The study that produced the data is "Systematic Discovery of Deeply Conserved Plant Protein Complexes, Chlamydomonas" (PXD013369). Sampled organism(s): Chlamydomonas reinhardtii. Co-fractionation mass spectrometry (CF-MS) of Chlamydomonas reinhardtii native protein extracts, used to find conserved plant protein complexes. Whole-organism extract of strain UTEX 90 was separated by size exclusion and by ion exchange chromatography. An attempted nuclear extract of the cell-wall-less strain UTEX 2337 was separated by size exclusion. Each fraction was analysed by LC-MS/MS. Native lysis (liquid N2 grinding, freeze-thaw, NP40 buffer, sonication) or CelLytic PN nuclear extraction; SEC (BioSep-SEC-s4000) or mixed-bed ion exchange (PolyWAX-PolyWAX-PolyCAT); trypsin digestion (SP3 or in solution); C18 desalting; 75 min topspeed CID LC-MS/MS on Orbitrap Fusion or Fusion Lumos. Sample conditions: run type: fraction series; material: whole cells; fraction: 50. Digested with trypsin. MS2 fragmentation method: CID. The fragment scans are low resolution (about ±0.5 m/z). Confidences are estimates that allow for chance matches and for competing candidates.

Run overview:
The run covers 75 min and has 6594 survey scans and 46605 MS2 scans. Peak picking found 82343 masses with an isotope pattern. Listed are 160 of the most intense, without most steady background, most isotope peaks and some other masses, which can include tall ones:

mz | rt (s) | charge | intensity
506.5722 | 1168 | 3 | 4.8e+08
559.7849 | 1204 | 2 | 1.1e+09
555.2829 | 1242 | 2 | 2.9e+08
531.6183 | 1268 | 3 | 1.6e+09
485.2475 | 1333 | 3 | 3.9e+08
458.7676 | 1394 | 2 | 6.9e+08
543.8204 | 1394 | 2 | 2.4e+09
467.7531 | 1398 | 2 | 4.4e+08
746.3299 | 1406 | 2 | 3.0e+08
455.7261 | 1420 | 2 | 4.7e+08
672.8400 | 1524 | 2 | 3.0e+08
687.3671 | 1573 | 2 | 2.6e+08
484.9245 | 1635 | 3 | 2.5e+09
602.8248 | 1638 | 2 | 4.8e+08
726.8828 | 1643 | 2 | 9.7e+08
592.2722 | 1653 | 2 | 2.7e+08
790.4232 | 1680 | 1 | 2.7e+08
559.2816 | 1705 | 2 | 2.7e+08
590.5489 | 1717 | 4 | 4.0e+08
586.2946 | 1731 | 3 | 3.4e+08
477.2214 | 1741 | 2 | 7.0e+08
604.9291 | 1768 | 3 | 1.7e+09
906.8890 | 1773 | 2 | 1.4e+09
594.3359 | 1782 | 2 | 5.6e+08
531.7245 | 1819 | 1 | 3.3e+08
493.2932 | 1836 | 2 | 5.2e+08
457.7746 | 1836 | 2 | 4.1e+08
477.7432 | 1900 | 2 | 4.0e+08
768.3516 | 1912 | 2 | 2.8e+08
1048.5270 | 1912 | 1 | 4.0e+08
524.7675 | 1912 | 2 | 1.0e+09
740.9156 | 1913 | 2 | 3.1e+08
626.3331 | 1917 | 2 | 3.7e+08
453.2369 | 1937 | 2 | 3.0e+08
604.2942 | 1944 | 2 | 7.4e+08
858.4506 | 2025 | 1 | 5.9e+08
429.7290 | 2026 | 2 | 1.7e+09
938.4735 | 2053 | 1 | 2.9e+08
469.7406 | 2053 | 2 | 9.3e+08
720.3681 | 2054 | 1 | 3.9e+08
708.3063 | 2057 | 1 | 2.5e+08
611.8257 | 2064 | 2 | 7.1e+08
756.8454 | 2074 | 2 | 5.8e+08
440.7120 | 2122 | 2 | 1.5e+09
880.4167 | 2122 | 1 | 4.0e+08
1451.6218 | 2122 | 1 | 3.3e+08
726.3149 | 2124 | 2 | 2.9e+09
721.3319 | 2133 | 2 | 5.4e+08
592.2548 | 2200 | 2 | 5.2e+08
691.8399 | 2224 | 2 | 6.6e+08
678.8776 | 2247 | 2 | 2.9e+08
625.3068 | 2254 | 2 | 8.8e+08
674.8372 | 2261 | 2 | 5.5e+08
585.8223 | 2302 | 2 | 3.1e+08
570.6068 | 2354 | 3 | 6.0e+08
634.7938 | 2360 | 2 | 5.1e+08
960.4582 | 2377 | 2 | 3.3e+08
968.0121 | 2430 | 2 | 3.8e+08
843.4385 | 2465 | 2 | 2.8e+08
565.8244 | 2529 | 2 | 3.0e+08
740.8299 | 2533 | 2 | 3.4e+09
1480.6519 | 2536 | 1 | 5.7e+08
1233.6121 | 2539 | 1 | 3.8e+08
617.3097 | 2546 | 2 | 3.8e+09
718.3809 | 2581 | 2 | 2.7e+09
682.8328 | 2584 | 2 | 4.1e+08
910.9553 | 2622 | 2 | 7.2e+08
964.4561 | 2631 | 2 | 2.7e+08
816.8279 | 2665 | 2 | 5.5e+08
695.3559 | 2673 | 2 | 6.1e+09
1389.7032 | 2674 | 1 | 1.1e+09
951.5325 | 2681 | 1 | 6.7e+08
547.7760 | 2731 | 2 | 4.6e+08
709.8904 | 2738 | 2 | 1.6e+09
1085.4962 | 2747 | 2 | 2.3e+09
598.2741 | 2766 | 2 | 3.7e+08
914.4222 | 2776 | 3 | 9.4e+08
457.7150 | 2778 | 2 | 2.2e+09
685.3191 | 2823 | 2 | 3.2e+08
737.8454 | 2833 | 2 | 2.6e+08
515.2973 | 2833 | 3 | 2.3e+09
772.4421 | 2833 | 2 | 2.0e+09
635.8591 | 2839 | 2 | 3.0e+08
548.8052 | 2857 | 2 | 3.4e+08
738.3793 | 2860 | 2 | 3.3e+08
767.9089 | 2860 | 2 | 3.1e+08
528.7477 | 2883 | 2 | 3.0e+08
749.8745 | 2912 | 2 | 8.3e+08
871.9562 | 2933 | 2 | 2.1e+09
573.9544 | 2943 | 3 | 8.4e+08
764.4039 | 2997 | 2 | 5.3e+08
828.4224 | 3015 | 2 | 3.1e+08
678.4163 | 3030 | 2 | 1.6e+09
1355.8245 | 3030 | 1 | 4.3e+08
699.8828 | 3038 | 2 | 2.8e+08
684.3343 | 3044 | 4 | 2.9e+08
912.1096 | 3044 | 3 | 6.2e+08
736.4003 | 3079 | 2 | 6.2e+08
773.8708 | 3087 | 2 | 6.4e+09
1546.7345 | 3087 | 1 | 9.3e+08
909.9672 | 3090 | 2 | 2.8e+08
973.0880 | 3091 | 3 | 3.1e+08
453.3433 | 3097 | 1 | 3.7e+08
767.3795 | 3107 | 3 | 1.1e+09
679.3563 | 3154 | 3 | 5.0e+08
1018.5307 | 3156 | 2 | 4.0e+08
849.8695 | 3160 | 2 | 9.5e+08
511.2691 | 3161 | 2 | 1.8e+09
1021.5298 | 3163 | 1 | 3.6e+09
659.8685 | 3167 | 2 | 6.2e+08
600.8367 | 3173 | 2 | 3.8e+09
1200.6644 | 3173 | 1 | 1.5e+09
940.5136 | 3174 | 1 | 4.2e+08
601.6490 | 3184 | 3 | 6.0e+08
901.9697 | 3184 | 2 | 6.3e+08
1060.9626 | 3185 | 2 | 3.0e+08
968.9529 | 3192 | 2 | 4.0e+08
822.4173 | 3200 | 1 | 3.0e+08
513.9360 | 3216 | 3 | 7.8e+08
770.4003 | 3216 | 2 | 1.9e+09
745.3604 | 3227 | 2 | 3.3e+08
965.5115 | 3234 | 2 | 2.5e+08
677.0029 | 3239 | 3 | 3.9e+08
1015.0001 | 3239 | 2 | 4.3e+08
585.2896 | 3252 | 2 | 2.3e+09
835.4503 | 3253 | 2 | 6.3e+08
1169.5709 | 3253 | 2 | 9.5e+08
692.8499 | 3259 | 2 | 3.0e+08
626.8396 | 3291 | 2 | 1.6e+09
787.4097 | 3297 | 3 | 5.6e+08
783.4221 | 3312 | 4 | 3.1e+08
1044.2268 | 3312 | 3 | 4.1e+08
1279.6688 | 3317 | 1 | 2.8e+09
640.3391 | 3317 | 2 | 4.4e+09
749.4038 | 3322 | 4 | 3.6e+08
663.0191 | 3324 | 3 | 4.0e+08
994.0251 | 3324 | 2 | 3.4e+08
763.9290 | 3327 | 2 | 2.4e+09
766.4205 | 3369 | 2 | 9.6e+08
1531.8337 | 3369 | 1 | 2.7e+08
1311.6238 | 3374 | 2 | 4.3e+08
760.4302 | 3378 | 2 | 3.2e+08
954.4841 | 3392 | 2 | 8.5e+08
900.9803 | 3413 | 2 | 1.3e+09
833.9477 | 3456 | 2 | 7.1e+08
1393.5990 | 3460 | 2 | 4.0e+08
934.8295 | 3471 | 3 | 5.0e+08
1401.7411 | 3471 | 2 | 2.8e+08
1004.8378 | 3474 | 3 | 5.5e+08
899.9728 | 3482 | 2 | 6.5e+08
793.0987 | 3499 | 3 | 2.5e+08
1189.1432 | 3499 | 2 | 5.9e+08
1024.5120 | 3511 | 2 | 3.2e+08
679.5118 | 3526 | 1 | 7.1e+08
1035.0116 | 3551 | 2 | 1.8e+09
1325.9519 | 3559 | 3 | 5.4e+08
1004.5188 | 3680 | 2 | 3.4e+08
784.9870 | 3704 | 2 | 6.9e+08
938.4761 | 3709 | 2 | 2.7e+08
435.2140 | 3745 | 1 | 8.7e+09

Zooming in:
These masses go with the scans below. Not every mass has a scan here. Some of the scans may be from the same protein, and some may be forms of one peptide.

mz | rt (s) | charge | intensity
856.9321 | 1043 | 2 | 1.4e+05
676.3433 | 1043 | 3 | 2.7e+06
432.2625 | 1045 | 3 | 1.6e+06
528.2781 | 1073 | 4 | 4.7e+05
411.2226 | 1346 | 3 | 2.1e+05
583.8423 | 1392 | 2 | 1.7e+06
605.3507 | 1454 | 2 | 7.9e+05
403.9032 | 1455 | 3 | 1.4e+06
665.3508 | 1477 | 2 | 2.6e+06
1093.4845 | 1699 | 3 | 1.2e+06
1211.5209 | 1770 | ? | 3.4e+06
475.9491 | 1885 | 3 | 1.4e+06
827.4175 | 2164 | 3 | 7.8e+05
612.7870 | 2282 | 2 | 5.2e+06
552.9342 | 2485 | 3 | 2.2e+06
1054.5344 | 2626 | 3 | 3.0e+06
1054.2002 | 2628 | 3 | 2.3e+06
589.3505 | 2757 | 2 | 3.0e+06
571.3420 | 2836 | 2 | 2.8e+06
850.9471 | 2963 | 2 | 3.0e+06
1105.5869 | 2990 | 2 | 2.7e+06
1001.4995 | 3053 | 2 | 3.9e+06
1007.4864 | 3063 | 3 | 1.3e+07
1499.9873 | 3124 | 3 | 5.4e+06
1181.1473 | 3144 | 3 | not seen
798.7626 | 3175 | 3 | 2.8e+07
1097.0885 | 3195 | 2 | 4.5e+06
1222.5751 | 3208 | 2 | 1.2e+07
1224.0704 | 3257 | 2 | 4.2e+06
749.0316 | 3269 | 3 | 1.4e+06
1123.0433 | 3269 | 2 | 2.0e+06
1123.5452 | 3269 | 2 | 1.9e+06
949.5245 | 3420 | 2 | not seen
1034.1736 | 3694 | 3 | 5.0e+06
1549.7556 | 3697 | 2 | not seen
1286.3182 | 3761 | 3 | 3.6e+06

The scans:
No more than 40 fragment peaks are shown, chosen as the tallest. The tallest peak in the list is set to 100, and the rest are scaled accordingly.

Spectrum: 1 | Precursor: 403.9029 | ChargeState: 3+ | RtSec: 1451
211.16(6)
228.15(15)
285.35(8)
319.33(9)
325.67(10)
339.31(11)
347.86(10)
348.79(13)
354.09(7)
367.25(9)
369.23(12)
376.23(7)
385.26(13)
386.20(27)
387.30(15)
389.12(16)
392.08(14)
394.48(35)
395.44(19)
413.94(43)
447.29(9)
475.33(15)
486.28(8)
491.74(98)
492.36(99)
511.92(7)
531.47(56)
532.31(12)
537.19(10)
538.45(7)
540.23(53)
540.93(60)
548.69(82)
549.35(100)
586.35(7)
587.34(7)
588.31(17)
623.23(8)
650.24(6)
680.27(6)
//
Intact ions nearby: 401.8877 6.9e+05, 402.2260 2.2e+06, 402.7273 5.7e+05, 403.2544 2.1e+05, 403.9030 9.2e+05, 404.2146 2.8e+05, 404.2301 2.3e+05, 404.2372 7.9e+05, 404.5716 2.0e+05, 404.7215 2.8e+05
Likeliest peptide: INGVTHINLTK
Confidence: 99%
Next best: none in contention
Marked peaks: b2-NH3 211.16; b2 228.15; b3 285.35; b4-NH3 367.25; y7²⁺ 413.94; y4 475.33; y9²⁺ 491.74; y10²⁺ 548.69; y5 588.31

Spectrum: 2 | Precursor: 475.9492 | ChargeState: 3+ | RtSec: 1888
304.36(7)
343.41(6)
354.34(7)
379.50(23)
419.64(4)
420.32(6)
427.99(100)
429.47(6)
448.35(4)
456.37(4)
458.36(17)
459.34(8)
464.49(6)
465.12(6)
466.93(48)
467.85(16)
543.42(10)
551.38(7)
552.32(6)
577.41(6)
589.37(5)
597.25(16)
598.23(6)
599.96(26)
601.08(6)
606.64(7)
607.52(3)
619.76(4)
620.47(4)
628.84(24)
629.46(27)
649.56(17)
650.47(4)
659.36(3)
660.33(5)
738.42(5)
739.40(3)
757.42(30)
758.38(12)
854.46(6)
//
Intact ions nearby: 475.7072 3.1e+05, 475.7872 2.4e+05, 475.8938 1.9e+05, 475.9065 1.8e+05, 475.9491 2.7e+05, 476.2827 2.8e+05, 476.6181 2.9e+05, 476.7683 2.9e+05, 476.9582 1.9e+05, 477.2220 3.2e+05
Likeliest peptide: KVIAANGLSHFIR
Confidence: 98%
Next best: none in contention
Marked peaks: b9²⁺ 427.99; y10²⁺ 543.42; b6 597.25; b6 13C 598.23; y11²⁺ 599.96; y12²⁺ 649.56; y5 659.36; b9 854.46

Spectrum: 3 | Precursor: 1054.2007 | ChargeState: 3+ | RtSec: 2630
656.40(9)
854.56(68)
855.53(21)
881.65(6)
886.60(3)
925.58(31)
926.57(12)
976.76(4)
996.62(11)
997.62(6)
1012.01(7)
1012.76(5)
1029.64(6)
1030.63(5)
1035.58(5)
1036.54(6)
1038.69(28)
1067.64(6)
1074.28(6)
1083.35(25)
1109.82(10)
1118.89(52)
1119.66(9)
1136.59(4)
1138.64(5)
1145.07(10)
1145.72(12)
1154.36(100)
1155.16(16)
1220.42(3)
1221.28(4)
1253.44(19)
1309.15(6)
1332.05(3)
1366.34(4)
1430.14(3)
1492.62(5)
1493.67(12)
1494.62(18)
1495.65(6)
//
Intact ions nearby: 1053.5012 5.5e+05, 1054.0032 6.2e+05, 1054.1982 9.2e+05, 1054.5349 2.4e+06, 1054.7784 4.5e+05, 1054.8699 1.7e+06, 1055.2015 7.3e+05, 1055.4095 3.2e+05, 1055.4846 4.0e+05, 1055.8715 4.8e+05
Likeliest peptide: SDEMVVRPPPSAAAATGTAAAAAAAAPTPQQQR
Confidence: 90%
Next best: none in contention
Marked peaks: y5 656.40; y7 854.56; y7 13C 855.53; a8 886.60; y8 925.58; y8 13C 926.57; b21²⁺ 976.76; y9 996.62; y9 13C 997.62; b22²⁺ 1012.01; b23-H2O²⁺ 1038.69; y10 1067.64; b24-H2O²⁺ 1074.28; b24²⁺ 1083.35; b25-H2O²⁺ 1109.82; b25²⁺ 1118.89; y11 1138.64; b26-H2O²⁺ 1145.07; b26²⁺ 1154.36; b28²⁺ 1253.44; b32²⁺ 1493.67

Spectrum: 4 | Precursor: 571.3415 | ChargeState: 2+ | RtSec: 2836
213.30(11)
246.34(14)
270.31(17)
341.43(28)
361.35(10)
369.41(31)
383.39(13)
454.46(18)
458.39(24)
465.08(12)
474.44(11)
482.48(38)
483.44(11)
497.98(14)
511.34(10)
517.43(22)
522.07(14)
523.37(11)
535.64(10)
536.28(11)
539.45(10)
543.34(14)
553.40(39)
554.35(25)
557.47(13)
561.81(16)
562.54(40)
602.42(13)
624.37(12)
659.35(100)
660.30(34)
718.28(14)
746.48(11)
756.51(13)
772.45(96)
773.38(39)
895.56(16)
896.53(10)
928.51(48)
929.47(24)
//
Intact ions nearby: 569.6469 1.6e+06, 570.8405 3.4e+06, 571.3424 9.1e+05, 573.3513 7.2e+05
Likeliest peptide: VLGVLGQLDAR at M+1
Confidence: 99%
Next best: none in contention
Marked peaks: b2 213.30; y2 246.34; b3 270.31; a4 341.43; y3 361.35; b4 369.41; y9²⁺ 465.08; y4 474.44; b5 482.48; b5 13C 483.44; b6 539.45; prec-H2O²⁺ 561.81; y5 602.42; y6 659.35; y6 13C 660.30; y7 772.45; y7 13C 773.38; b9 895.56; b9 13C 896.53; y9 928.51; y9 13C 929.47

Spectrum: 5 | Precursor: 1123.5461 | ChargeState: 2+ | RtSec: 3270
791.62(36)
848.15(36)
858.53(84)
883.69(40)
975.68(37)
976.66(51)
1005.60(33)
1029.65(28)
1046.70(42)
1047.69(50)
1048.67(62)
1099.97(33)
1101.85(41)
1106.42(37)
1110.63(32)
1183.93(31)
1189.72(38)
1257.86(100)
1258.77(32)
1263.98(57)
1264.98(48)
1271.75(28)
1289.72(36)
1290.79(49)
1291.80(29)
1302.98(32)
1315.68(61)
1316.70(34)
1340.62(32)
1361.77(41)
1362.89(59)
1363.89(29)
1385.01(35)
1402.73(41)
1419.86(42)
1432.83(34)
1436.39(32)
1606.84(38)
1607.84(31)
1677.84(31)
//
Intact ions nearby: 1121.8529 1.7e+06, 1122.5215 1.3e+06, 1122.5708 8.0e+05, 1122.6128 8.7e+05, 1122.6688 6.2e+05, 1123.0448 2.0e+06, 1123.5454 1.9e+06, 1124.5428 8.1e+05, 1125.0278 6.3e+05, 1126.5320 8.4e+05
Likeliest peptide: GGSDAAAAAAAAATAAASDAAAATAAAR at M+1
Confidence: 40%
Next best: none in contention
Marked peaks: y21²⁺ 858.53; y11 975.68; y12-NH3 or a14 1029.65; y12 1046.70; y15-H2O 1271.75; y15 1289.72

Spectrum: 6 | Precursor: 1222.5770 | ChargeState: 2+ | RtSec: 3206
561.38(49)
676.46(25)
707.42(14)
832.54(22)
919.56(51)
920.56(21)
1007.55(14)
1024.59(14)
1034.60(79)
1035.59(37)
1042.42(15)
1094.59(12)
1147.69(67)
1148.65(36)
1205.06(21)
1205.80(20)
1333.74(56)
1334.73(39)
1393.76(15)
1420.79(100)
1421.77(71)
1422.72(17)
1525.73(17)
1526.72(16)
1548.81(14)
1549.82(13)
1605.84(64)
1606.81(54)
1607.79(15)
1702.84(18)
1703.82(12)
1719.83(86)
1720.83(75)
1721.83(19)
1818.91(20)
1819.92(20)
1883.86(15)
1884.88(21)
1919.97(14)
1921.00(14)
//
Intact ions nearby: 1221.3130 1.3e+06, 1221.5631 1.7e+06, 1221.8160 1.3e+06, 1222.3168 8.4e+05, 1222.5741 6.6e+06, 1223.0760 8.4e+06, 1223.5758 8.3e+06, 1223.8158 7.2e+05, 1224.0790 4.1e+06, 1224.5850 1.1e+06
Likeliest peptide: FVDYTVNGQSWLDSGVDGPYPK
Confidence: 99%
Next best: none in contention
Marked peaks: y5 561.38; y6 676.46; b6-H2O 707.42; y8 832.54; y9 919.56; y9 13C 920.56; b9-NH3 1007.55; b9 1024.59; y10 1034.60; y10 13C 1035.59; y19²⁺ 1042.42; b10-NH3 1094.59; y11 1147.69; y11 13C 1148.65; y12 1333.74; y12 13C 1334.73; b12-NH3 1393.76; y13 1420.79; y13 13C 1421.77; b13 1525.73; b13 13C 1526.72; y14 1548.81; y14 13C 1549.82; y15 1605.84; y15 13C 1606.81; y16-NH3 1702.84; y16-NH3 13C 1703.82; y16 1719.83; y16 13C 1720.83; y17 1818.91; y17 13C 1819.92; b17 1883.86; b17 13C 1884.88; y18 1919.97; y18 13C 1921.00

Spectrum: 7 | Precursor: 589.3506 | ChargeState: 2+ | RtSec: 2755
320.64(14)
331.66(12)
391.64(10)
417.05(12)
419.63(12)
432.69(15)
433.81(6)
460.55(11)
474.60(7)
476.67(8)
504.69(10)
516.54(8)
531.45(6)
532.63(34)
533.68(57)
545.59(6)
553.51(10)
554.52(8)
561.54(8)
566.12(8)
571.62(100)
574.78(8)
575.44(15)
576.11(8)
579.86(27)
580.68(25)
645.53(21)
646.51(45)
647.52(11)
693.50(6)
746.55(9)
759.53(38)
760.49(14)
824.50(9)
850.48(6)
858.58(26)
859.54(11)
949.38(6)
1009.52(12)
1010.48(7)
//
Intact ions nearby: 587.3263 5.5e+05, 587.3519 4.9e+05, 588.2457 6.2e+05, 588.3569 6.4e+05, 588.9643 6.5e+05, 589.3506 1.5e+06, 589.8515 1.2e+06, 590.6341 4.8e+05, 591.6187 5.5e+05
Likeliest peptide: YGVVLLTTGVR
Confidence: 99%
Next best: none in contention
Marked peaks: b3 320.64; y3 331.66; a4 391.64; b4 419.63; y4 432.69; y5-NH3 516.54; b5 532.63; y5 533.68; b6 645.53; y6 646.51; y6 13C 647.52; b7 746.55; y7 759.53; y7 13C 760.49

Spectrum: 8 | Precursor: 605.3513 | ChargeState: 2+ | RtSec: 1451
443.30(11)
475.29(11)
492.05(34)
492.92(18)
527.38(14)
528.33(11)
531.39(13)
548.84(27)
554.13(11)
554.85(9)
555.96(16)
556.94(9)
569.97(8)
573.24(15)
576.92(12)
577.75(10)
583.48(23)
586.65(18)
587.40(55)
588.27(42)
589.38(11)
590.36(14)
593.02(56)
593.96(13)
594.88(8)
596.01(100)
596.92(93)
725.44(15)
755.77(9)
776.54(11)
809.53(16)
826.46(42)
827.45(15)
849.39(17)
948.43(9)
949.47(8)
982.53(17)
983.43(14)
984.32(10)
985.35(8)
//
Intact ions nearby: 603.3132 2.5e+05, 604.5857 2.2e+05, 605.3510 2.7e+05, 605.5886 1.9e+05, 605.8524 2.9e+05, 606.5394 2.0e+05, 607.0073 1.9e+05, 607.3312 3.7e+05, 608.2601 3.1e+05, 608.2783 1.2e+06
Same neutral mass as scan 1, in a different charge state and at about the same time. The peaks in common include scan 1's y4, y9²⁺ and y10²⁺.
Likeliest peptide: INGVTHINLTK
Confidence: 99%
Next best: none in contention
Marked peaks: y4 475.29; y9²⁺ 492.05; y10²⁺ 548.84; prec-H2O²⁺ 596.01; y6 725.44; y7 826.46; y7 13C 827.45; b8 849.39; y9 982.53; y9 13C 983.43

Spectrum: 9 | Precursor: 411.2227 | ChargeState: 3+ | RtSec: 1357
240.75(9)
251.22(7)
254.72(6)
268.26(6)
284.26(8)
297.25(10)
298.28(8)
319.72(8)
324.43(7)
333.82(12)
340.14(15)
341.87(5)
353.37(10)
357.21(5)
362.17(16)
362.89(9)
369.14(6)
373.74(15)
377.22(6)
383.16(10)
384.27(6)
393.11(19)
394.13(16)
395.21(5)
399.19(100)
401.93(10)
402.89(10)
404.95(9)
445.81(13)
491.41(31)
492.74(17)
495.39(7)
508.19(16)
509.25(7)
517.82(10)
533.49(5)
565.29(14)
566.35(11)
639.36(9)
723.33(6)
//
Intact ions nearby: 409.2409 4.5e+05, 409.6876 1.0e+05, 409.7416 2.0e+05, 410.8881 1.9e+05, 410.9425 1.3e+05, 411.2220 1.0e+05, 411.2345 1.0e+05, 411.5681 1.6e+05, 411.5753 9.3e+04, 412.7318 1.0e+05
Likeliest peptide: no peptide assigned

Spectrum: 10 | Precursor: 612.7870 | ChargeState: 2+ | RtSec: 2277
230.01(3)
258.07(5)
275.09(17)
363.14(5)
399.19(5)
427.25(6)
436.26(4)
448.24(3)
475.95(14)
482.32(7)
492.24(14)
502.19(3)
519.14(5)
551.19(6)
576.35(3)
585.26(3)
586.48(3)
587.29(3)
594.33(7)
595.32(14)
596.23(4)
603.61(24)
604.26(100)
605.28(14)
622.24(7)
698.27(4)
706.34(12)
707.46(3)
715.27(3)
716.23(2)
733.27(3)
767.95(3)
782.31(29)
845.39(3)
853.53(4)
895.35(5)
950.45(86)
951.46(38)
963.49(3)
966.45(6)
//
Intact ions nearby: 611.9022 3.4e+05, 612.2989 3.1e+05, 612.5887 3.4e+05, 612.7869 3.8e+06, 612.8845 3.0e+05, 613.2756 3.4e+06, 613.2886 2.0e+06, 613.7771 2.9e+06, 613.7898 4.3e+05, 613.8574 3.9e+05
Likeliest peptide: C[Carbamidomethyl]NPFTLETSR
Confidence: 99%
Next best: none in contention
Marked peaks: b2-NH3 258.07; b2 275.09; y3 363.14; y7²⁺ 427.25; y8²⁺ 475.95; y4 492.24; b4-NH3 502.19; b4 519.14; prec-H2O²⁺ 603.61; y5 605.28; y6 706.34; y6 13C 707.46; b6-H2O 715.27; b6 733.27; b7-NH3 845.39; y7 853.53; y8 950.45; y8 13C 951.46; b8 963.49

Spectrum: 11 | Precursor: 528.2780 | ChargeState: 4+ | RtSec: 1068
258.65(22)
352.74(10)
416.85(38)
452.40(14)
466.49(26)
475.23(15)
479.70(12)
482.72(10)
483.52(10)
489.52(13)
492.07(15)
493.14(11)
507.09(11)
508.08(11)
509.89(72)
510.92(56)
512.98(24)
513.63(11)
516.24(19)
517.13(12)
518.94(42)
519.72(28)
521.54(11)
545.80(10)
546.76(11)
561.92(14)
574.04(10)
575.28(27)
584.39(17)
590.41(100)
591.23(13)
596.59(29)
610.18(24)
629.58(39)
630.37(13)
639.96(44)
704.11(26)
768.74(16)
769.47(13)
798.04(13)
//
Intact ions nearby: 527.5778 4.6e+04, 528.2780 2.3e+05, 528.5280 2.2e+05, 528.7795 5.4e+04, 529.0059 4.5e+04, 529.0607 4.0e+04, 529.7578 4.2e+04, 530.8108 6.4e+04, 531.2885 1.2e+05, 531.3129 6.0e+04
Likeliest peptide: ALRPHEQVGSAYAVDGAGRR
Confidence: 90%
Next best: none in contention
Marked peaks: y5²⁺ 258.65; b6²⁺ 352.74; b7²⁺ 416.85; b8²⁺ 466.49; y9²⁺ 482.72; y5 516.24; y11²⁺ 561.92; b11²⁺ 574.04; b5 575.28; y12²⁺ 590.41; y13²⁺ 639.96; y14²⁺ or b6 704.11; b15²⁺ 798.04

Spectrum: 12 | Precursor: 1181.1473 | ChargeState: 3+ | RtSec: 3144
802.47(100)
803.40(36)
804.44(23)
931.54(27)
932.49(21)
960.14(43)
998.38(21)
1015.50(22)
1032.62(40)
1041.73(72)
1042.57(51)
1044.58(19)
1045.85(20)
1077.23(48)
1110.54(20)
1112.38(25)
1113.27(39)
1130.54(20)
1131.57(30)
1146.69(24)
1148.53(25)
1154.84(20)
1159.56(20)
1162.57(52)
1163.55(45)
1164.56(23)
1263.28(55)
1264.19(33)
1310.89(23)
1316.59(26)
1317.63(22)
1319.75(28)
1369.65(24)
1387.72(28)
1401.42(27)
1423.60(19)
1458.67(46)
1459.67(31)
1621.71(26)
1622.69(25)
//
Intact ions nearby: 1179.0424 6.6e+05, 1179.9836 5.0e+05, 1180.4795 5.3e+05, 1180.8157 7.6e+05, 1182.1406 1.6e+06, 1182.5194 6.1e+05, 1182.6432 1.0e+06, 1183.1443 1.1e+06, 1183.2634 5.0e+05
Likeliest peptide: EMSYNNYLDADAAYQC[Carbamidomethyl]C[Carbamidomethyl]C[Carbamidomethyl]DYTEPSC[Carbamidomethyl]VIVK at M+2
Confidence: 90%
Next best: none in contention
Marked peaks: y7 802.47; y7 13C 803.40; y8 931.54; y15²⁺ 960.14; b8-NH3 998.38; b8 1015.50; y9 1032.62; y16²⁺ 1041.73; y17²⁺ 1077.23; y18²⁺ or b9-H2O 1112.38; b9 1130.54; y21²⁺ 1263.28; b11 1316.59; b11 13C 1317.63; y22²⁺ 1319.75; b22²⁺ or b12-H2O 1369.65; b12 1387.72; y23²⁺ 1401.42; b13 1458.67; b13 13C 1459.67; b14 1621.71; b14 13C 1622.69

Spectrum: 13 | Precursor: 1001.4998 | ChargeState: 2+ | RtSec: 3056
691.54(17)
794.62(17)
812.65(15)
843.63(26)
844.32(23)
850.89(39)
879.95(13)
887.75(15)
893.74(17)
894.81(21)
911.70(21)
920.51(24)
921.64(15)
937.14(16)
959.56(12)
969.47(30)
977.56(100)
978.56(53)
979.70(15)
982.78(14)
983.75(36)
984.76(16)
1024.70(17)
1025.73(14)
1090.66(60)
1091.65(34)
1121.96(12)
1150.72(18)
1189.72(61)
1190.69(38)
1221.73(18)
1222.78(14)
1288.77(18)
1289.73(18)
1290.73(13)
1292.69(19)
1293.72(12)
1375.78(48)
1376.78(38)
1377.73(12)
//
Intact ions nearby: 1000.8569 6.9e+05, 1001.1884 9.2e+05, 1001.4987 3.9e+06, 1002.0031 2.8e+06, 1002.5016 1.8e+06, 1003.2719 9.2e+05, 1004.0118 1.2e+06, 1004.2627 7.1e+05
Likeliest peptide: VDSPQVSVVLGTQWGDEGK at M+1
Confidence: 99%
Next best: none in contention
Marked peaks: y6 691.54; b8-H2O 794.62; b8 812.65; y16²⁺ 850.89; b9 911.70; y8 920.51; y8 13C 921.64; y9-H2O 959.56; y9 977.56; y9 13C 978.56; b10 1024.70; b10 13C 1025.73; y10 1090.66; y10 13C 1091.65; y11 1189.72; y11 13C 1190.69; y12 1288.77; y12 13C 1289.73; y13 1375.78; y13 13C 1376.78

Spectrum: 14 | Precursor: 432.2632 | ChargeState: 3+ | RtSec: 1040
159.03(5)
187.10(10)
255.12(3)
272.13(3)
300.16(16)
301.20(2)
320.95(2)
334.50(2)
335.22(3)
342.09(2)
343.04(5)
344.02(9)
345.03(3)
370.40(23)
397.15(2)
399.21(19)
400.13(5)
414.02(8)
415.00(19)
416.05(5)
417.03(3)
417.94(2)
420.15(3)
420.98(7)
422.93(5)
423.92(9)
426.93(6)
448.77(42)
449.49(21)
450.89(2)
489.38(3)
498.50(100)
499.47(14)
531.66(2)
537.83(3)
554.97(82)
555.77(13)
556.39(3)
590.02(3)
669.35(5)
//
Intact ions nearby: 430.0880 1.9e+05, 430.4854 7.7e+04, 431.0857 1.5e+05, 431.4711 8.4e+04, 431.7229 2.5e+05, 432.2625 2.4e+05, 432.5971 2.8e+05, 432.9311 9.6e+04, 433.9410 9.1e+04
Likeliest peptide: DALVVKPEAPKK
Confidence: 99%
Next best: none in contention
Marked peaks: a2 159.03; b2 187.10; a3 272.13; b3 300.16; y6²⁺ 335.22; y10³⁺ 370.40; b4 or y7²⁺ 399.21; y8²⁺ 448.77; y9²⁺ 498.50; y10²⁺ 554.97; y6 669.35

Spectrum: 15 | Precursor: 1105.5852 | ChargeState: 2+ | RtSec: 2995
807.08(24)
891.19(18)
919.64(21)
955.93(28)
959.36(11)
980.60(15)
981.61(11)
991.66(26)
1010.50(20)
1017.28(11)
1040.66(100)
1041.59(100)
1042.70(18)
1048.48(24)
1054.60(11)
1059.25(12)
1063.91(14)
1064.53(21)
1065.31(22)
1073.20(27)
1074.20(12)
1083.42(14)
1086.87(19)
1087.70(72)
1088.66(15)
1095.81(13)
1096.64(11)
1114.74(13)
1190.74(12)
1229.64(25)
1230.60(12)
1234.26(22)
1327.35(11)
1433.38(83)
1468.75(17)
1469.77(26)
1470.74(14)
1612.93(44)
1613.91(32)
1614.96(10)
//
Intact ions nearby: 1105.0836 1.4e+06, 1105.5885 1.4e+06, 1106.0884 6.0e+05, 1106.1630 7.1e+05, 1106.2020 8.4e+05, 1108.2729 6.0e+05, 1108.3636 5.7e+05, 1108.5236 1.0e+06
Likeliest peptide: QVGSGPAPQM[Oxidation]TVPLQLEATLR at M+1
Confidence: 60%
Next best: none in contention
Marked peaks: y14²⁺ 807.08; y16²⁺ 891.19; y17²⁺ 919.64; y19²⁺ 991.66; y9 1040.66; y14 1612.93; y14 13C 1613.91

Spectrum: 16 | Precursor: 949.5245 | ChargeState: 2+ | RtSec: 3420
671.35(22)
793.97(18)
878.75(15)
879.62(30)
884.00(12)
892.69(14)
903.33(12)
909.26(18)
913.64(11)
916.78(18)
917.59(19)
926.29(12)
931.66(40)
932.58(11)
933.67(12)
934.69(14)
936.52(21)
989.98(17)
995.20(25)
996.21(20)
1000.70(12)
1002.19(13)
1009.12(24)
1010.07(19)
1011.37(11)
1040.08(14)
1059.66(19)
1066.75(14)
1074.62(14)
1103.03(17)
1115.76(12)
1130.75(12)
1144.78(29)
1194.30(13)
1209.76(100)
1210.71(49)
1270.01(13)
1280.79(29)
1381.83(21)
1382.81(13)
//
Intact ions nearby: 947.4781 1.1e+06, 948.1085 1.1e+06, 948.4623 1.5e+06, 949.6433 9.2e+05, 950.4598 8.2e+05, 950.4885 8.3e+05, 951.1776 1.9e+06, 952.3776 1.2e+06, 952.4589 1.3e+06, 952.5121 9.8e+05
Likeliest peptide: C[Carbamidomethyl]ITAATAPLEQVLLNVGK
Confidence: 60%
Next best: none in contention
Marked peaks: b7-H2O 671.35; y11 1209.76; y11 13C 1210.71; y12 1280.79; y13 1381.83; y13 13C 1382.81

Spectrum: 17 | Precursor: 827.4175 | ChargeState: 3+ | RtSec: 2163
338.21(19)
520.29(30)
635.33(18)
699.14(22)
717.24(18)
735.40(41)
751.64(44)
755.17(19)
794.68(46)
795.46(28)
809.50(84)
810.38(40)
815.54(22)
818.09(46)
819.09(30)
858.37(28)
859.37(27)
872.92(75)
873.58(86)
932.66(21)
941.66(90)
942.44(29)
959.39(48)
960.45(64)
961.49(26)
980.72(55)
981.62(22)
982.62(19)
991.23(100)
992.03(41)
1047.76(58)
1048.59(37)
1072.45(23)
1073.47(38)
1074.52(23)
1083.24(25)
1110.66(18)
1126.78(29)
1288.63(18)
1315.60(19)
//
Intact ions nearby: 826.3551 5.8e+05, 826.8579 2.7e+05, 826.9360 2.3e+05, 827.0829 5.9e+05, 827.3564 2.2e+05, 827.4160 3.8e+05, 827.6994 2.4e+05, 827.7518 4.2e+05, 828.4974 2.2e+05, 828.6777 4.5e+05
Likeliest peptide: AGVSAIVHPGGSLRDQDAIDVC[Carbamidomethyl]NK at M+1
Confidence: 90%
Next best: none in contention
Marked peaks: y4 520.29; y5 635.33; b8 735.40; y21³⁺ 751.64; y15-H2O²⁺ 815.54; y16²⁺ 872.92; y17-H2O²⁺ 932.66; y17²⁺ 941.66; b20²⁺ 980.72; y18²⁺ 991.23; y19²⁺ 1047.76; y20²⁺ 1083.24; y21²⁺ 1126.78; y11-H2O 1315.60

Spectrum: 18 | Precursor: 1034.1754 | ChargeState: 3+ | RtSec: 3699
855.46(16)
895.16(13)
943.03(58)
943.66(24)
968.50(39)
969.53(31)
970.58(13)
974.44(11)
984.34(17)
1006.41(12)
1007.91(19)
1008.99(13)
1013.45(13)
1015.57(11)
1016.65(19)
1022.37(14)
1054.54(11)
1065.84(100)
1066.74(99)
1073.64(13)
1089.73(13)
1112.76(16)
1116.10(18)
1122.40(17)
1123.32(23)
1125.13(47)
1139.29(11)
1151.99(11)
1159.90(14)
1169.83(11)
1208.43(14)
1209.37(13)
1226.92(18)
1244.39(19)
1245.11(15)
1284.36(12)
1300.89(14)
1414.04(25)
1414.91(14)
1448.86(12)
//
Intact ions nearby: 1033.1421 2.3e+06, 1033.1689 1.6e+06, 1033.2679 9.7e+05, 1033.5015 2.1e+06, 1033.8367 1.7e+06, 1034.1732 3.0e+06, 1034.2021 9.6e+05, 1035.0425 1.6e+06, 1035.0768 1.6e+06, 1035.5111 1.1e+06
Likeliest peptide: unassigned

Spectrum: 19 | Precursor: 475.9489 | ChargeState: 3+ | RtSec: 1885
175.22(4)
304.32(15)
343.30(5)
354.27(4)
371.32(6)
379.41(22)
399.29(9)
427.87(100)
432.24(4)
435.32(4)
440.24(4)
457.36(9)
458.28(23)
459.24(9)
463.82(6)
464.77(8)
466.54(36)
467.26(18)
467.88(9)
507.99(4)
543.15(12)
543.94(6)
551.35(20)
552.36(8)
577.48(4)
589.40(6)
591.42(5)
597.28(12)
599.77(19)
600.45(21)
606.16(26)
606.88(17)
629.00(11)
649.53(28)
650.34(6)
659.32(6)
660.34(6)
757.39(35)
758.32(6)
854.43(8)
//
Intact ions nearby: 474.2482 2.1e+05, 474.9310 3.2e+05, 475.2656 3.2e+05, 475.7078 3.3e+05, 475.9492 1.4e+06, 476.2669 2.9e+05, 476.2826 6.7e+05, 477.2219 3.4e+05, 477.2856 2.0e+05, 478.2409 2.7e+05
Same precursor as scan 2 and at about the same time. Recurring here: that scan's b6, b9, b9²⁺, y5, y10²⁺, y11²⁺ and y12²⁺.
Likeliest peptide: KVIAANGLSHFIR
Confidence: 99%
Next best: none in contention
Marked peaks: y1 175.22; b9²⁺ 427.87; y3 435.32; y9²⁺ 507.99; y10²⁺ 543.15; b6 597.28; y11²⁺ 599.77; y12²⁺ 649.53; y5 659.32; b9 854.43

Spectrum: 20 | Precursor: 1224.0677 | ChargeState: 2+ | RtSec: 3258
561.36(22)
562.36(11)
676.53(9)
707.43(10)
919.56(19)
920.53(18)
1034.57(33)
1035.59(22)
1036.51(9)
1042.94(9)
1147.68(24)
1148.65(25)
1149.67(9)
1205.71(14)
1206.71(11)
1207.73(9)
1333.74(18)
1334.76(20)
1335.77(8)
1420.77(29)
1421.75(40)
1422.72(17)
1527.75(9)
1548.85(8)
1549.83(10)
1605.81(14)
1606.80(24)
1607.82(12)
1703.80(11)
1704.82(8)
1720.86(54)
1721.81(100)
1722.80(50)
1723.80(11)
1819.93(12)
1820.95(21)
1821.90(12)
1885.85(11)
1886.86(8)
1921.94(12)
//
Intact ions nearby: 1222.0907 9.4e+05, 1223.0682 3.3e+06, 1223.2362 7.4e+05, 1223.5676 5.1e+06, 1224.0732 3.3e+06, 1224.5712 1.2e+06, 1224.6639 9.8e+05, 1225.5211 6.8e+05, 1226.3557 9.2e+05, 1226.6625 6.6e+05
Likeliest peptide: FVDYTVN[Deamidated]GQSWLDSGVDGPYPK at M+2
Confidence: 85%
Next best: FVDYTVNGQ[Deamidated]SWLDSGVDGPYPK at M+2, 5%
Marked peaks (best match): y5 561.36; y5 13C 562.36; y6 676.53; b6-H2O 707.43; y9 919.56; y10 1034.57; y10 13C 1035.59; y11 1147.68; y12 1333.74; y13 1420.77; y14 1548.85; y15 1605.81; y16-NH3 1703.80; y16-NH3 13C 1704.82; y16 1720.86; y17 1819.93

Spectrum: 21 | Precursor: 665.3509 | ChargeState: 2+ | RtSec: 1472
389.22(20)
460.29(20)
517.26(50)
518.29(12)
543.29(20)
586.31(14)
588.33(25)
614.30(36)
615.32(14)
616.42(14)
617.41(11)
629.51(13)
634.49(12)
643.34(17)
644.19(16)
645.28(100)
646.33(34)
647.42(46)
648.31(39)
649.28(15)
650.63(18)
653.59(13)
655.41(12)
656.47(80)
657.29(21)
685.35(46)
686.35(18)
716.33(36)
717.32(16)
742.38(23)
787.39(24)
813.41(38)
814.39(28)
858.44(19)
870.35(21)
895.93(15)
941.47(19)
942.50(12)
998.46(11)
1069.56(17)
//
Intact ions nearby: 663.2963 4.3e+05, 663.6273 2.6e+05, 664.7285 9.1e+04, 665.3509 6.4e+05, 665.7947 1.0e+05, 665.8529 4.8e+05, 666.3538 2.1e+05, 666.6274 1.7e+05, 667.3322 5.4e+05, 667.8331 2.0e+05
Likeliest peptide: MVVAAAAAGAGAGAGGK
Confidence: 99%
Next best: none in contention
Marked peaks: y5 389.22; y6 460.29; y7 517.26; y7 13C 518.29; b6 543.29; a7 586.31; y8 588.33; b7 614.30; b7 13C 615.32; y9 645.28; y9 13C 646.33; prec-H2O²⁺ 656.47; b8 685.35; b8 13C 686.35; y10 716.33; y10 13C 717.32; b9 742.38; y11 787.39; b10 813.41; y12 858.44; b11 870.35; b12 941.47; b12 13C 942.50; b13 998.46; b14 1069.56

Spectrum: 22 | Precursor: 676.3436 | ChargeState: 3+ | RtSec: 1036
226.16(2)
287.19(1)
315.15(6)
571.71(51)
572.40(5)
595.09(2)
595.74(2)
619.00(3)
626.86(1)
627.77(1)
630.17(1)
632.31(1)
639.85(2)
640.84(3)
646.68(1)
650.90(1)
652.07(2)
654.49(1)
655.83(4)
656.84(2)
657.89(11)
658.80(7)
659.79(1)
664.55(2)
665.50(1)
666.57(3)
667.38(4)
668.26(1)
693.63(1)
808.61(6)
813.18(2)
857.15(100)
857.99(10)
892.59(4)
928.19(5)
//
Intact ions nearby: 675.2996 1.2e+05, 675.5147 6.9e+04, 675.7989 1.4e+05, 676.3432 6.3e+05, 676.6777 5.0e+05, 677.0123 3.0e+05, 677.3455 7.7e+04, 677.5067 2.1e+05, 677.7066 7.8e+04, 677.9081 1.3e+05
Likeliest peptide: ATAAPPSPSSSSAAGAASTGKPR
Confidence: 60%
Next best: none in contention
Marked peaks: b4 315.15; y19³⁺ 571.71; y18²⁺ 808.61; y19²⁺ 857.15; y20²⁺ 892.59; y21²⁺ 928.19

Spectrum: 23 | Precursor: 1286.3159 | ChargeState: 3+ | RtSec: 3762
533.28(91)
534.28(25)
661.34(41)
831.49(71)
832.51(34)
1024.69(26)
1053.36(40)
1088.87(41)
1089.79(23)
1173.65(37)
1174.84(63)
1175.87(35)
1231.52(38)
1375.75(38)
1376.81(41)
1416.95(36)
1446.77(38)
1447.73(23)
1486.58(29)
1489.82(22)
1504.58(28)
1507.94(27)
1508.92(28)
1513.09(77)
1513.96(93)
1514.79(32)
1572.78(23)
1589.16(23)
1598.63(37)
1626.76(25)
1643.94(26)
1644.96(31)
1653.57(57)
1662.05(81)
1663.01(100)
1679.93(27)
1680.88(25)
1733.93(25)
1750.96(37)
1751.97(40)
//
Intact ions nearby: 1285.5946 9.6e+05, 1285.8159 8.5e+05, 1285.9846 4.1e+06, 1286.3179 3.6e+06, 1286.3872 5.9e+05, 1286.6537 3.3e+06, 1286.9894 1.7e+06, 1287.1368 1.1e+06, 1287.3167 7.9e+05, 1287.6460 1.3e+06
Likeliest peptide: SSVVYFNNLGLSLLTAAGTQ[Deamidated]LC[Carbamidomethyl]VATTDQVGLGAPC[Carbamidomethyl]EK at M+1
Confidence: 60%
Next best: SSVVYFNNLGLSLLTAAGTQLC[Carbamidomethyl]VATTDQVGLGAPC[Carbamidomethyl]EK at M+2, 30%
Marked peaks (best match): y4 533.28; y4 13C 534.28; y6 661.34; y8 831.49; y8 13C 832.51; b9 1024.69; y20²⁺ 1053.36; y21²⁺ 1088.87; y11 1173.65; y24²⁺ 1231.52; y13 1375.75; b13-H2O 1376.81; y28²⁺ 1416.95; y14 1446.77; y14 13C 1447.73; b14-H2O 1489.82; b29-H2O²⁺ 1504.58; b14 1507.94; b14 13C 1508.92; b29²⁺ 1513.09; b31²⁺ 1598.63; b32²⁺ 1626.76; b33-H2O²⁺ 1653.57; b16 1679.93; b16 13C 1680.88; b17 1750.96; b17 13C 1751.97

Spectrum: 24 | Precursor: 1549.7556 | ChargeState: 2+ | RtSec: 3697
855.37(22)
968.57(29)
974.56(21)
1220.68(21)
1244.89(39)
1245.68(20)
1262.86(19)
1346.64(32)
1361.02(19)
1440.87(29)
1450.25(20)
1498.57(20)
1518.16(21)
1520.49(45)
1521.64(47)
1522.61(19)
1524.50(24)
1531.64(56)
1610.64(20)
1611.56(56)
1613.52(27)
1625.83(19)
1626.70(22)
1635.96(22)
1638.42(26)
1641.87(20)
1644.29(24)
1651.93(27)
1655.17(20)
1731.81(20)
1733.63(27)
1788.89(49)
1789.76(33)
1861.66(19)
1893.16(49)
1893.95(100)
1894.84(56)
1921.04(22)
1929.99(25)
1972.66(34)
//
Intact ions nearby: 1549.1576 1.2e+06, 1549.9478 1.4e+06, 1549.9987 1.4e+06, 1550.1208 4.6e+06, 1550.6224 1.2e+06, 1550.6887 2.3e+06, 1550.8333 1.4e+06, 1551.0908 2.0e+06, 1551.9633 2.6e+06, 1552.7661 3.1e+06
Likeliest peptide: AEAAEAAQLIPLMGC[Carbamidomethyl]MGPQALWQLGDEAR at M+1
Confidence: 50%
Next best: none in contention
Marked peaks: b9 855.37; b10 968.57; y8 974.56; y13 1440.87; y15 1731.81; y16 1788.89; y16 13C 1789.76

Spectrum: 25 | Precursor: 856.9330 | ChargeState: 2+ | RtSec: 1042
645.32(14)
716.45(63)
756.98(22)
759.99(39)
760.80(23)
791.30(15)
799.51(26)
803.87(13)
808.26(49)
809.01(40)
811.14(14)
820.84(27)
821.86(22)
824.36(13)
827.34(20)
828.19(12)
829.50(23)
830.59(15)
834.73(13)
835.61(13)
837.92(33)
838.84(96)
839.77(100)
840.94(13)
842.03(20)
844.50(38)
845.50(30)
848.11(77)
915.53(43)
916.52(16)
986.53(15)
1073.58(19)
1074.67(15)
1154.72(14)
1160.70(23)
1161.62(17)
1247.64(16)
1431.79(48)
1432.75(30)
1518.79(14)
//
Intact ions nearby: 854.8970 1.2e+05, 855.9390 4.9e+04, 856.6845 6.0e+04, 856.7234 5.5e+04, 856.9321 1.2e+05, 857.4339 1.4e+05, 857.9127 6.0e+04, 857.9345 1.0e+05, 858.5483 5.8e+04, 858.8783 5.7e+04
Likeliest peptide: PPSPSSSSAAGAASTGKPR
Confidence: 99%
Next best: none in contention
Marked peaks: y6 645.32; y7 716.45; y17²⁺ 759.99; y18-H2O²⁺ 799.51; y18²⁺ 808.26; y9 844.50; prec-H2O²⁺ 848.11; y10 915.53; y10 13C 916.52; y11 986.53; y12 1073.58; y12 13C 1074.67; y13 1160.70; y13 13C 1161.62; y14 1247.64; y16 1431.79; y16 13C 1432.75; y17 1518.79

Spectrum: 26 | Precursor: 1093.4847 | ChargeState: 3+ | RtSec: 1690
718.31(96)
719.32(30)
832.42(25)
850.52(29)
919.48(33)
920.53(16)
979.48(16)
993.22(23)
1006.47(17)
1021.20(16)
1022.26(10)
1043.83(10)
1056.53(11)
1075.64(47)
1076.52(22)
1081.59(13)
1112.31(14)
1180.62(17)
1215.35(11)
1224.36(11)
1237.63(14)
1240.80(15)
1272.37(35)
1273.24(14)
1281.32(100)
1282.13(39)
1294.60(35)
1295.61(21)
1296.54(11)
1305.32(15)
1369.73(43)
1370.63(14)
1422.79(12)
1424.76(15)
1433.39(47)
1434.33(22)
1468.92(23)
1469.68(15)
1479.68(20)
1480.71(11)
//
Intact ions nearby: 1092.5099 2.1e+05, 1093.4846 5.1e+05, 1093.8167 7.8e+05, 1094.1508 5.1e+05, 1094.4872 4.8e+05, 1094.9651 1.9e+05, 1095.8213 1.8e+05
Likeliest peptide: EAAAAGAGAEDAAGKEAADATGGAGGSSSSNPGGSSSAR
Confidence: 90%
Next best: none in contention
Marked peaks: y8 718.31; y8 13C 719.32; y9 832.42; y10 919.48; y10 13C 920.53; y35³⁺ 979.48; b24²⁺ 993.22; y11 1006.47; b13 1056.53; y26²⁺ 1112.31; y13 or b29²⁺ 1180.62; b30²⁺ 1224.36; y14 1237.63; y29²⁺ 1240.80; b31²⁺ 1281.32; y15 1294.60; y15 13C 1295.61; y30²⁺ 1305.32; y17 1422.79; y34²⁺ 1433.39; y35²⁺ 1468.92; y18 1479.68; y18 13C 1480.71

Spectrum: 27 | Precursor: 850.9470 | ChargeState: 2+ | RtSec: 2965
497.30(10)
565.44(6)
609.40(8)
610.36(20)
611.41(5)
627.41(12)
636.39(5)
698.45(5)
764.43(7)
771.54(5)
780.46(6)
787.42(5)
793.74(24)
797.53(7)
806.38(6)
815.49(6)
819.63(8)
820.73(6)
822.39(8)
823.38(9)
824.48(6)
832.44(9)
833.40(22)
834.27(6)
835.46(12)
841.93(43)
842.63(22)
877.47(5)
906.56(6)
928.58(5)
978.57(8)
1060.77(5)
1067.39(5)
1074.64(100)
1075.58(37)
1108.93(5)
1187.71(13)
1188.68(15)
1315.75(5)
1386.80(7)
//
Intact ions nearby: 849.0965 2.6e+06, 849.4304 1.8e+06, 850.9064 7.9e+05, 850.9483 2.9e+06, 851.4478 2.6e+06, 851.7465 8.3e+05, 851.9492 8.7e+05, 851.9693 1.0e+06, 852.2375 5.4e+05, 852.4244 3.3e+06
Likeliest peptide: QWAQLPAAAQAYVQR
Confidence: 99%
Next best: none in contention
Marked peaks: b4-NH3 497.30; y4 565.44; b5-H2O 609.40; b5-NH3 610.36; b5-NH3 13C 611.41; b5 627.41; y5 636.39; y6 764.43; y7 835.46; prec-H2O²⁺ 841.93; y8 906.56; y10 1074.64; y10 13C 1075.58; y11 1187.71; y12 1315.75; y13 1386.80

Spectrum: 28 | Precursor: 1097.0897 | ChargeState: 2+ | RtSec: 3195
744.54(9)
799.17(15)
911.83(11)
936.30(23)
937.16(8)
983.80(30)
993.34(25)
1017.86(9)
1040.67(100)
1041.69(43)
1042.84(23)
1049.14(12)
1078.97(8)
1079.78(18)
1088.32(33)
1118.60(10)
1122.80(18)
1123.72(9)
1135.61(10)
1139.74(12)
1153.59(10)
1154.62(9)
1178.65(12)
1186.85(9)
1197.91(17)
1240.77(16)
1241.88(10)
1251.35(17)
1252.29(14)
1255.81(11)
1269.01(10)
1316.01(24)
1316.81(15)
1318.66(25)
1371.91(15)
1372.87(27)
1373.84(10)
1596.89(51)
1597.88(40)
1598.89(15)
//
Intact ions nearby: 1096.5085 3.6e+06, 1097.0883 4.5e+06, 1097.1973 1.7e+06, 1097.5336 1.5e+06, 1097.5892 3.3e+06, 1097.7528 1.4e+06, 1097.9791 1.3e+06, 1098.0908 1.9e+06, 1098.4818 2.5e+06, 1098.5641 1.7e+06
Likeliest peptide: QVGSGPAPQMTVPLQLEATLR
Confidence: 90%
Next best: none in contention
Marked peaks: y14²⁺ 799.17; y17²⁺ 911.83; y19²⁺ 983.80; y9 1040.67; y9 13C 1041.69; prec-H2O²⁺ 1088.32; b12-H2O 1135.61; y10 1139.74; b12 1153.59; b12 13C 1154.62; y11 1240.77; y11 13C 1241.88; y12 1371.91; y14 1596.89; y14 13C 1597.88

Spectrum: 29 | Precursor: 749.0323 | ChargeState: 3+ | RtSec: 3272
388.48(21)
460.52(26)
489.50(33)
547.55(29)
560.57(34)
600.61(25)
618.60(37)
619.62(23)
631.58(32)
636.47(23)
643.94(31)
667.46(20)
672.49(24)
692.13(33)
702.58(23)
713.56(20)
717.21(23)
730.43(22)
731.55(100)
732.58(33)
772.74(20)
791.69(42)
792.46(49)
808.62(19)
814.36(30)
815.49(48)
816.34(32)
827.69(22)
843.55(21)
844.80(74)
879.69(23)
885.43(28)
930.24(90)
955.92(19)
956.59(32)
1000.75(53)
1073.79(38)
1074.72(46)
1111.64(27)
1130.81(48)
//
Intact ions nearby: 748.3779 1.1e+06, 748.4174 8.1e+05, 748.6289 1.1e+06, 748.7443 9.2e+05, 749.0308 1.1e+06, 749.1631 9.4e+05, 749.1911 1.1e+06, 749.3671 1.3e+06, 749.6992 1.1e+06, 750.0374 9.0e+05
Likeliest peptide: GGSDAAAAAAAAATAAASDAAAATAAAR
Confidence: 90%
Next best: none in contention
Marked peaks: y4 388.48; y5 489.50; y6 560.57; b16²⁺ 600.61; y7 631.58; b9 672.49; y8 702.58; b20²⁺ 772.74; b11 or y20-H2O²⁺ 814.36; b22²⁺ 843.55; b13 956.59; b26²⁺ 1000.75

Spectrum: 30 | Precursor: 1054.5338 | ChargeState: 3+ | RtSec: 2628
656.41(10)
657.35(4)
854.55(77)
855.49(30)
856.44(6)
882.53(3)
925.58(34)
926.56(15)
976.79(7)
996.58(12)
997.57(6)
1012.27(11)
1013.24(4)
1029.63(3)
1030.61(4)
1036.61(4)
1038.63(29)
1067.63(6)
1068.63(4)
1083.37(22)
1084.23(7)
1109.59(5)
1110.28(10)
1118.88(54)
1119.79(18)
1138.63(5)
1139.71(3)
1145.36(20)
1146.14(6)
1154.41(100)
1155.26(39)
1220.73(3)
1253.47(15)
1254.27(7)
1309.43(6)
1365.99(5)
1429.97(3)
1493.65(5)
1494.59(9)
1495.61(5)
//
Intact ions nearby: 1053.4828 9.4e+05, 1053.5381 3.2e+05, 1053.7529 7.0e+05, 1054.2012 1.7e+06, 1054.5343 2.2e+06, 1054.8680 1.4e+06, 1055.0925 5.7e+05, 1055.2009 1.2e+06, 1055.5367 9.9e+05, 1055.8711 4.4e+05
Likeliest peptide: SDEMVVRPPPSAAAATGTAAAAAAAAPTPQQQR at M+1
Confidence: 90%
Next best: none in contention
Marked peaks: y5 656.41; y5 13C 657.35; y7 854.55; y7 13C 855.49; y8 925.58; y8 13C 926.56; b21²⁺ 976.79; y9 996.58; y9 13C 997.57; b22²⁺ 1012.27; b23-H2O²⁺ 1038.63; y10 1067.63; y10 13C 1068.63; b24²⁺ 1083.37; b25-H2O²⁺ 1109.59; b25²⁺ 1118.88; y11 1138.63; y11 13C 1139.71; b26-H2O²⁺ 1145.36; b26²⁺ 1154.41; b28²⁺ 1253.47; b30²⁺ 1365.99; b31²⁺ 1429.97

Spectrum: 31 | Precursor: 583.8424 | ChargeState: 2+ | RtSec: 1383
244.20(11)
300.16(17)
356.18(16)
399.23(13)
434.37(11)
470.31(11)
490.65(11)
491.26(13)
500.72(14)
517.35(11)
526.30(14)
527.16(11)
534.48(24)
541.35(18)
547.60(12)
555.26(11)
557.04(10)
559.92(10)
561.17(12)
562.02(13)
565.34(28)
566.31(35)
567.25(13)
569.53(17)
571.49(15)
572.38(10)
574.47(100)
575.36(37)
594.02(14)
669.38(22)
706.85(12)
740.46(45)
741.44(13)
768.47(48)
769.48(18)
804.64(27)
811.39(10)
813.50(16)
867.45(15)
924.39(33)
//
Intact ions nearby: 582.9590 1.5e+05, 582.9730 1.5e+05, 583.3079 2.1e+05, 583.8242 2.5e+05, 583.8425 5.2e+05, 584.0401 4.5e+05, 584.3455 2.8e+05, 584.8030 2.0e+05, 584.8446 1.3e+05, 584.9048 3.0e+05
Compared with scan 14, the neutral mass is about 128.10 Da lighter. Recurring here: that scan's b3. Shifted by that mass, divided by the ion's charge: scan 14's y6 to 541.35 (y5 here), y9²⁺ to 434.37 (y8²⁺ here).
Likeliest peptide: DALVVKPEAPK
Confidence: 99%
Next best: none in contention
Marked peaks: y2 244.20; b3 300.16; b4 399.23; y8²⁺ 434.37; a5 470.31; y10²⁺ 526.30; y5 541.35; prec-H2O²⁺ 574.47; y6 669.38; y7 768.47; y7 13C 769.48; y8 867.45

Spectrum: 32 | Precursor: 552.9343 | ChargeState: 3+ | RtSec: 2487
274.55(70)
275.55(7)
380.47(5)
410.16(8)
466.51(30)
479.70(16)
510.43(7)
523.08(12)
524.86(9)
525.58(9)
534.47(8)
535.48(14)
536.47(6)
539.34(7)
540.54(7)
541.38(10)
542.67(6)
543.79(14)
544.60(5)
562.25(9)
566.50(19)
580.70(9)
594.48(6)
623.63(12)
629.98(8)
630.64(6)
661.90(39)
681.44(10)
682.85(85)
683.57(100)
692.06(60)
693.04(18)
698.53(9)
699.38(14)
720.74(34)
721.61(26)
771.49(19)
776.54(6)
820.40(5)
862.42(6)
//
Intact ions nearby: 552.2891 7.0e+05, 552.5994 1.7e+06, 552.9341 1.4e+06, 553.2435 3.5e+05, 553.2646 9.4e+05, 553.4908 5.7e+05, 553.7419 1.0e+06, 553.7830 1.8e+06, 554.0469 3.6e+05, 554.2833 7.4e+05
Likeliest peptide: EMHVDLLHEYDVR at M+1
Confidence: 99%
Next best: none in contention
Marked peaks: y6²⁺ 410.16; y7²⁺ 466.51; y8²⁺ 523.08; b9-H2O²⁺ 543.79; y9²⁺ 580.70; y10²⁺ 629.98; y5 681.44; b11-H2O²⁺ 682.85; b11²⁺ 692.06; y11²⁺ 698.53; b7-H2O 820.40

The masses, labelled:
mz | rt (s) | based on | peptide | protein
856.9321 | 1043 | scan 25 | PPSPSSSSAAGAASTGKPR | MGS-like domain-containing protein (A0A2K3D597)
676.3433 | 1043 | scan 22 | ATAAPPSPSSSSAAGAASTGKPR (uncertain) | MGS-like domain-containing protein (A0A2K3D597), if the peptide is right
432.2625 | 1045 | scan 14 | DALVVKPEAPKK | PURA
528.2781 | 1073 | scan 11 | ALRPHEQVGSAYAVDGAGRR | Radical S-adenosyl methionine domain-containing protein 1, mitochondrial (A0A2K3DX36)
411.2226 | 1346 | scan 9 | not assigned | -
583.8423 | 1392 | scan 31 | DALVVKPEAPK | PURA
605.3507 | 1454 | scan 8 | INGVTHINLTK | PURA
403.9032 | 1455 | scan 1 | INGVTHINLTK | PURA
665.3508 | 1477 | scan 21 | MVVAAAAAGAGAGAGGK | type I protein arginine methyltransferase (A0A2K3E4A6)
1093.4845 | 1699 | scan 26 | EAAAAGAGAEDAAGKEAADATGGAGGSSSSNPGGSSSAR | type I protein arginine methyltransferase (A0A2K3E4A6)
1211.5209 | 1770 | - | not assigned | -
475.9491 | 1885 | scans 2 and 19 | KVIAANGLSHFIR | type I protein arginine methyltransferase (A0A2K3E4A6)
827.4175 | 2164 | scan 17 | AGVSAIVHPGGSLRDQDAIDVC[Carbamidomethyl]NK at M+1 | MGS-like domain-containing protein (A0A2K3D597)
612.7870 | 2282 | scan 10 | C[Carbamidomethyl]NPFTLETSR | Pherophorin domain-containing protein (A0A2K3D8X3)
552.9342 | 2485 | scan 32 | EMHVDLLHEYDVR at M+1 | type I protein arginine methyltransferase (A0A2K3E4A6)
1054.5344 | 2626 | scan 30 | SDEMVVRPPPSAAAATGTAAAAAAAAPTPQQQR at M+1 | type I protein arginine methyltransferase (A0A2K3E4A6)
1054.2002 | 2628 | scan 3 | SDEMVVRPPPSAAAATGTAAAAAAAAPTPQQQR | type I protein arginine methyltransferase (A0A2K3E4A6)
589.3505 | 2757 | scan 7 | YGVVLLTTGVR | MGS-like domain-containing protein (A0A2K3D597)
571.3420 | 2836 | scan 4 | VLGVLGQLDAR at M+1 | type I protein arginine methyltransferase (A0A2K3E4A6)
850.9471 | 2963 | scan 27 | QWAQLPAAAQAYVQR | PURA
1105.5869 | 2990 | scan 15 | QVGSGPAPQM[Oxidation]TVPLQLEATLR at M+1 (uncertain) | MGS-like domain-containing protein (A0A2K3D597), if the peptide is right
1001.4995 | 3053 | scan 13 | VDSPQVSVVLGTQWGDEGK at M+1 | PURA
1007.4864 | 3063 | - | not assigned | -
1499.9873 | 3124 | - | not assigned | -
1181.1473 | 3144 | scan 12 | EMSYNNYLDADAAYQC[Carbamidomethyl]C[Carbamidomethyl]C[Carbamidomethyl]DYTEPSC[Carbamidomethyl]VIVK at M+2 | MGS-like domain-containing protein (A0A2K3D597)
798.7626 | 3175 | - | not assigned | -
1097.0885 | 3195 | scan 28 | QVGSGPAPQMTVPLQLEATLR | MGS-like domain-containing protein (A0A2K3D597)
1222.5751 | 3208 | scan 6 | FVDYTVNGQSWLDSGVDGPYPK | Pherophorin domain-containing protein (A0A2K3D8X3)
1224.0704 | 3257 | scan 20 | FVDYTVN[Deamidated]GQSWLDSGVDGPYPK at M+2 | Pherophorin domain-containing protein (A0A2K3D8X3)
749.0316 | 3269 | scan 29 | GGSDAAAAAAAAATAAASDAAAATAAAR | type I protein arginine methyltransferase (A0A2K3E4A6)
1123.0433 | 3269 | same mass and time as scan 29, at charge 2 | GGSDAAAAAAAAATAAASDAAAATAAAR | type I protein arginine methyltransferase (A0A2K3E4A6)
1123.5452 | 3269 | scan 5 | GGSDAAAAAAAAATAAASDAAAATAAAR at M+1 (only a guess) | type I protein arginine methyltransferase (A0A2K3E4A6), if the peptide is right
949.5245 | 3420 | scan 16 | C[Carbamidomethyl]ITAATAPLEQVLLNVGK (uncertain) | Pherophorin domain-containing protein (A0A2K3D8X3), if the peptide is right
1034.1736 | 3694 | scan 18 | not assigned | -
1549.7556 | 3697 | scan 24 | AEAAEAAQLIPLMGC[Carbamidomethyl]MGPQALWQLGDEAR at M+1 (only a guess) | type I protein arginine methyltransferase (A0A2K3E4A6), if the peptide is right
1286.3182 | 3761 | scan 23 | SSVVYFNNLGLSLLTAAGTQ[Deamidated]LC[Carbamidomethyl]VATTDQVGLGAPC[Carbamidomethyl]EK at M+1 (uncertain) | Pherophorin domain-containing protein (A0A2K3D8X3)

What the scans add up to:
- Scans 1, 8, 13, 14, 27 and 31: 5 peptides of Adenylosuccinate synthetase, chloroplastic (PURA, A8IW34). These scans cover residues 30-48, 353-363, 419-433 and 452-463 of its 463 residues.
- Scans 2, 3, 4, 19, 21, 26, 29, 30 and 32: 7 peptides of type I protein arginine methyltransferase (CHLRE_02g141626v5, A0A2K3E4A6). These scans cover residues 219-231, 237-269, 360-398, 416-428, 654-670 and 686-724 of its 1298 residues. Scans 5 and 24 may belong here too.
- Scans 6, 10, 20 and 23: 3 peptides of Pherophorin domain-containing protein (CHLRE_11g483351v5, A0A2K3D8X3). These scans cover residues 21-30 and 154-212 of its 964 residues. Scan 16 may belong here too.
- Scans 7, 12, 17, 25 and 28: 5 peptides of MGS-like domain-containing protein (CHLRE_12g537581v5, A0A2K3D597). These scans cover residues 64-82, 191-211, 246-274 and 485-519 of its 523 residues. Scans 15 and 22 may belong here too.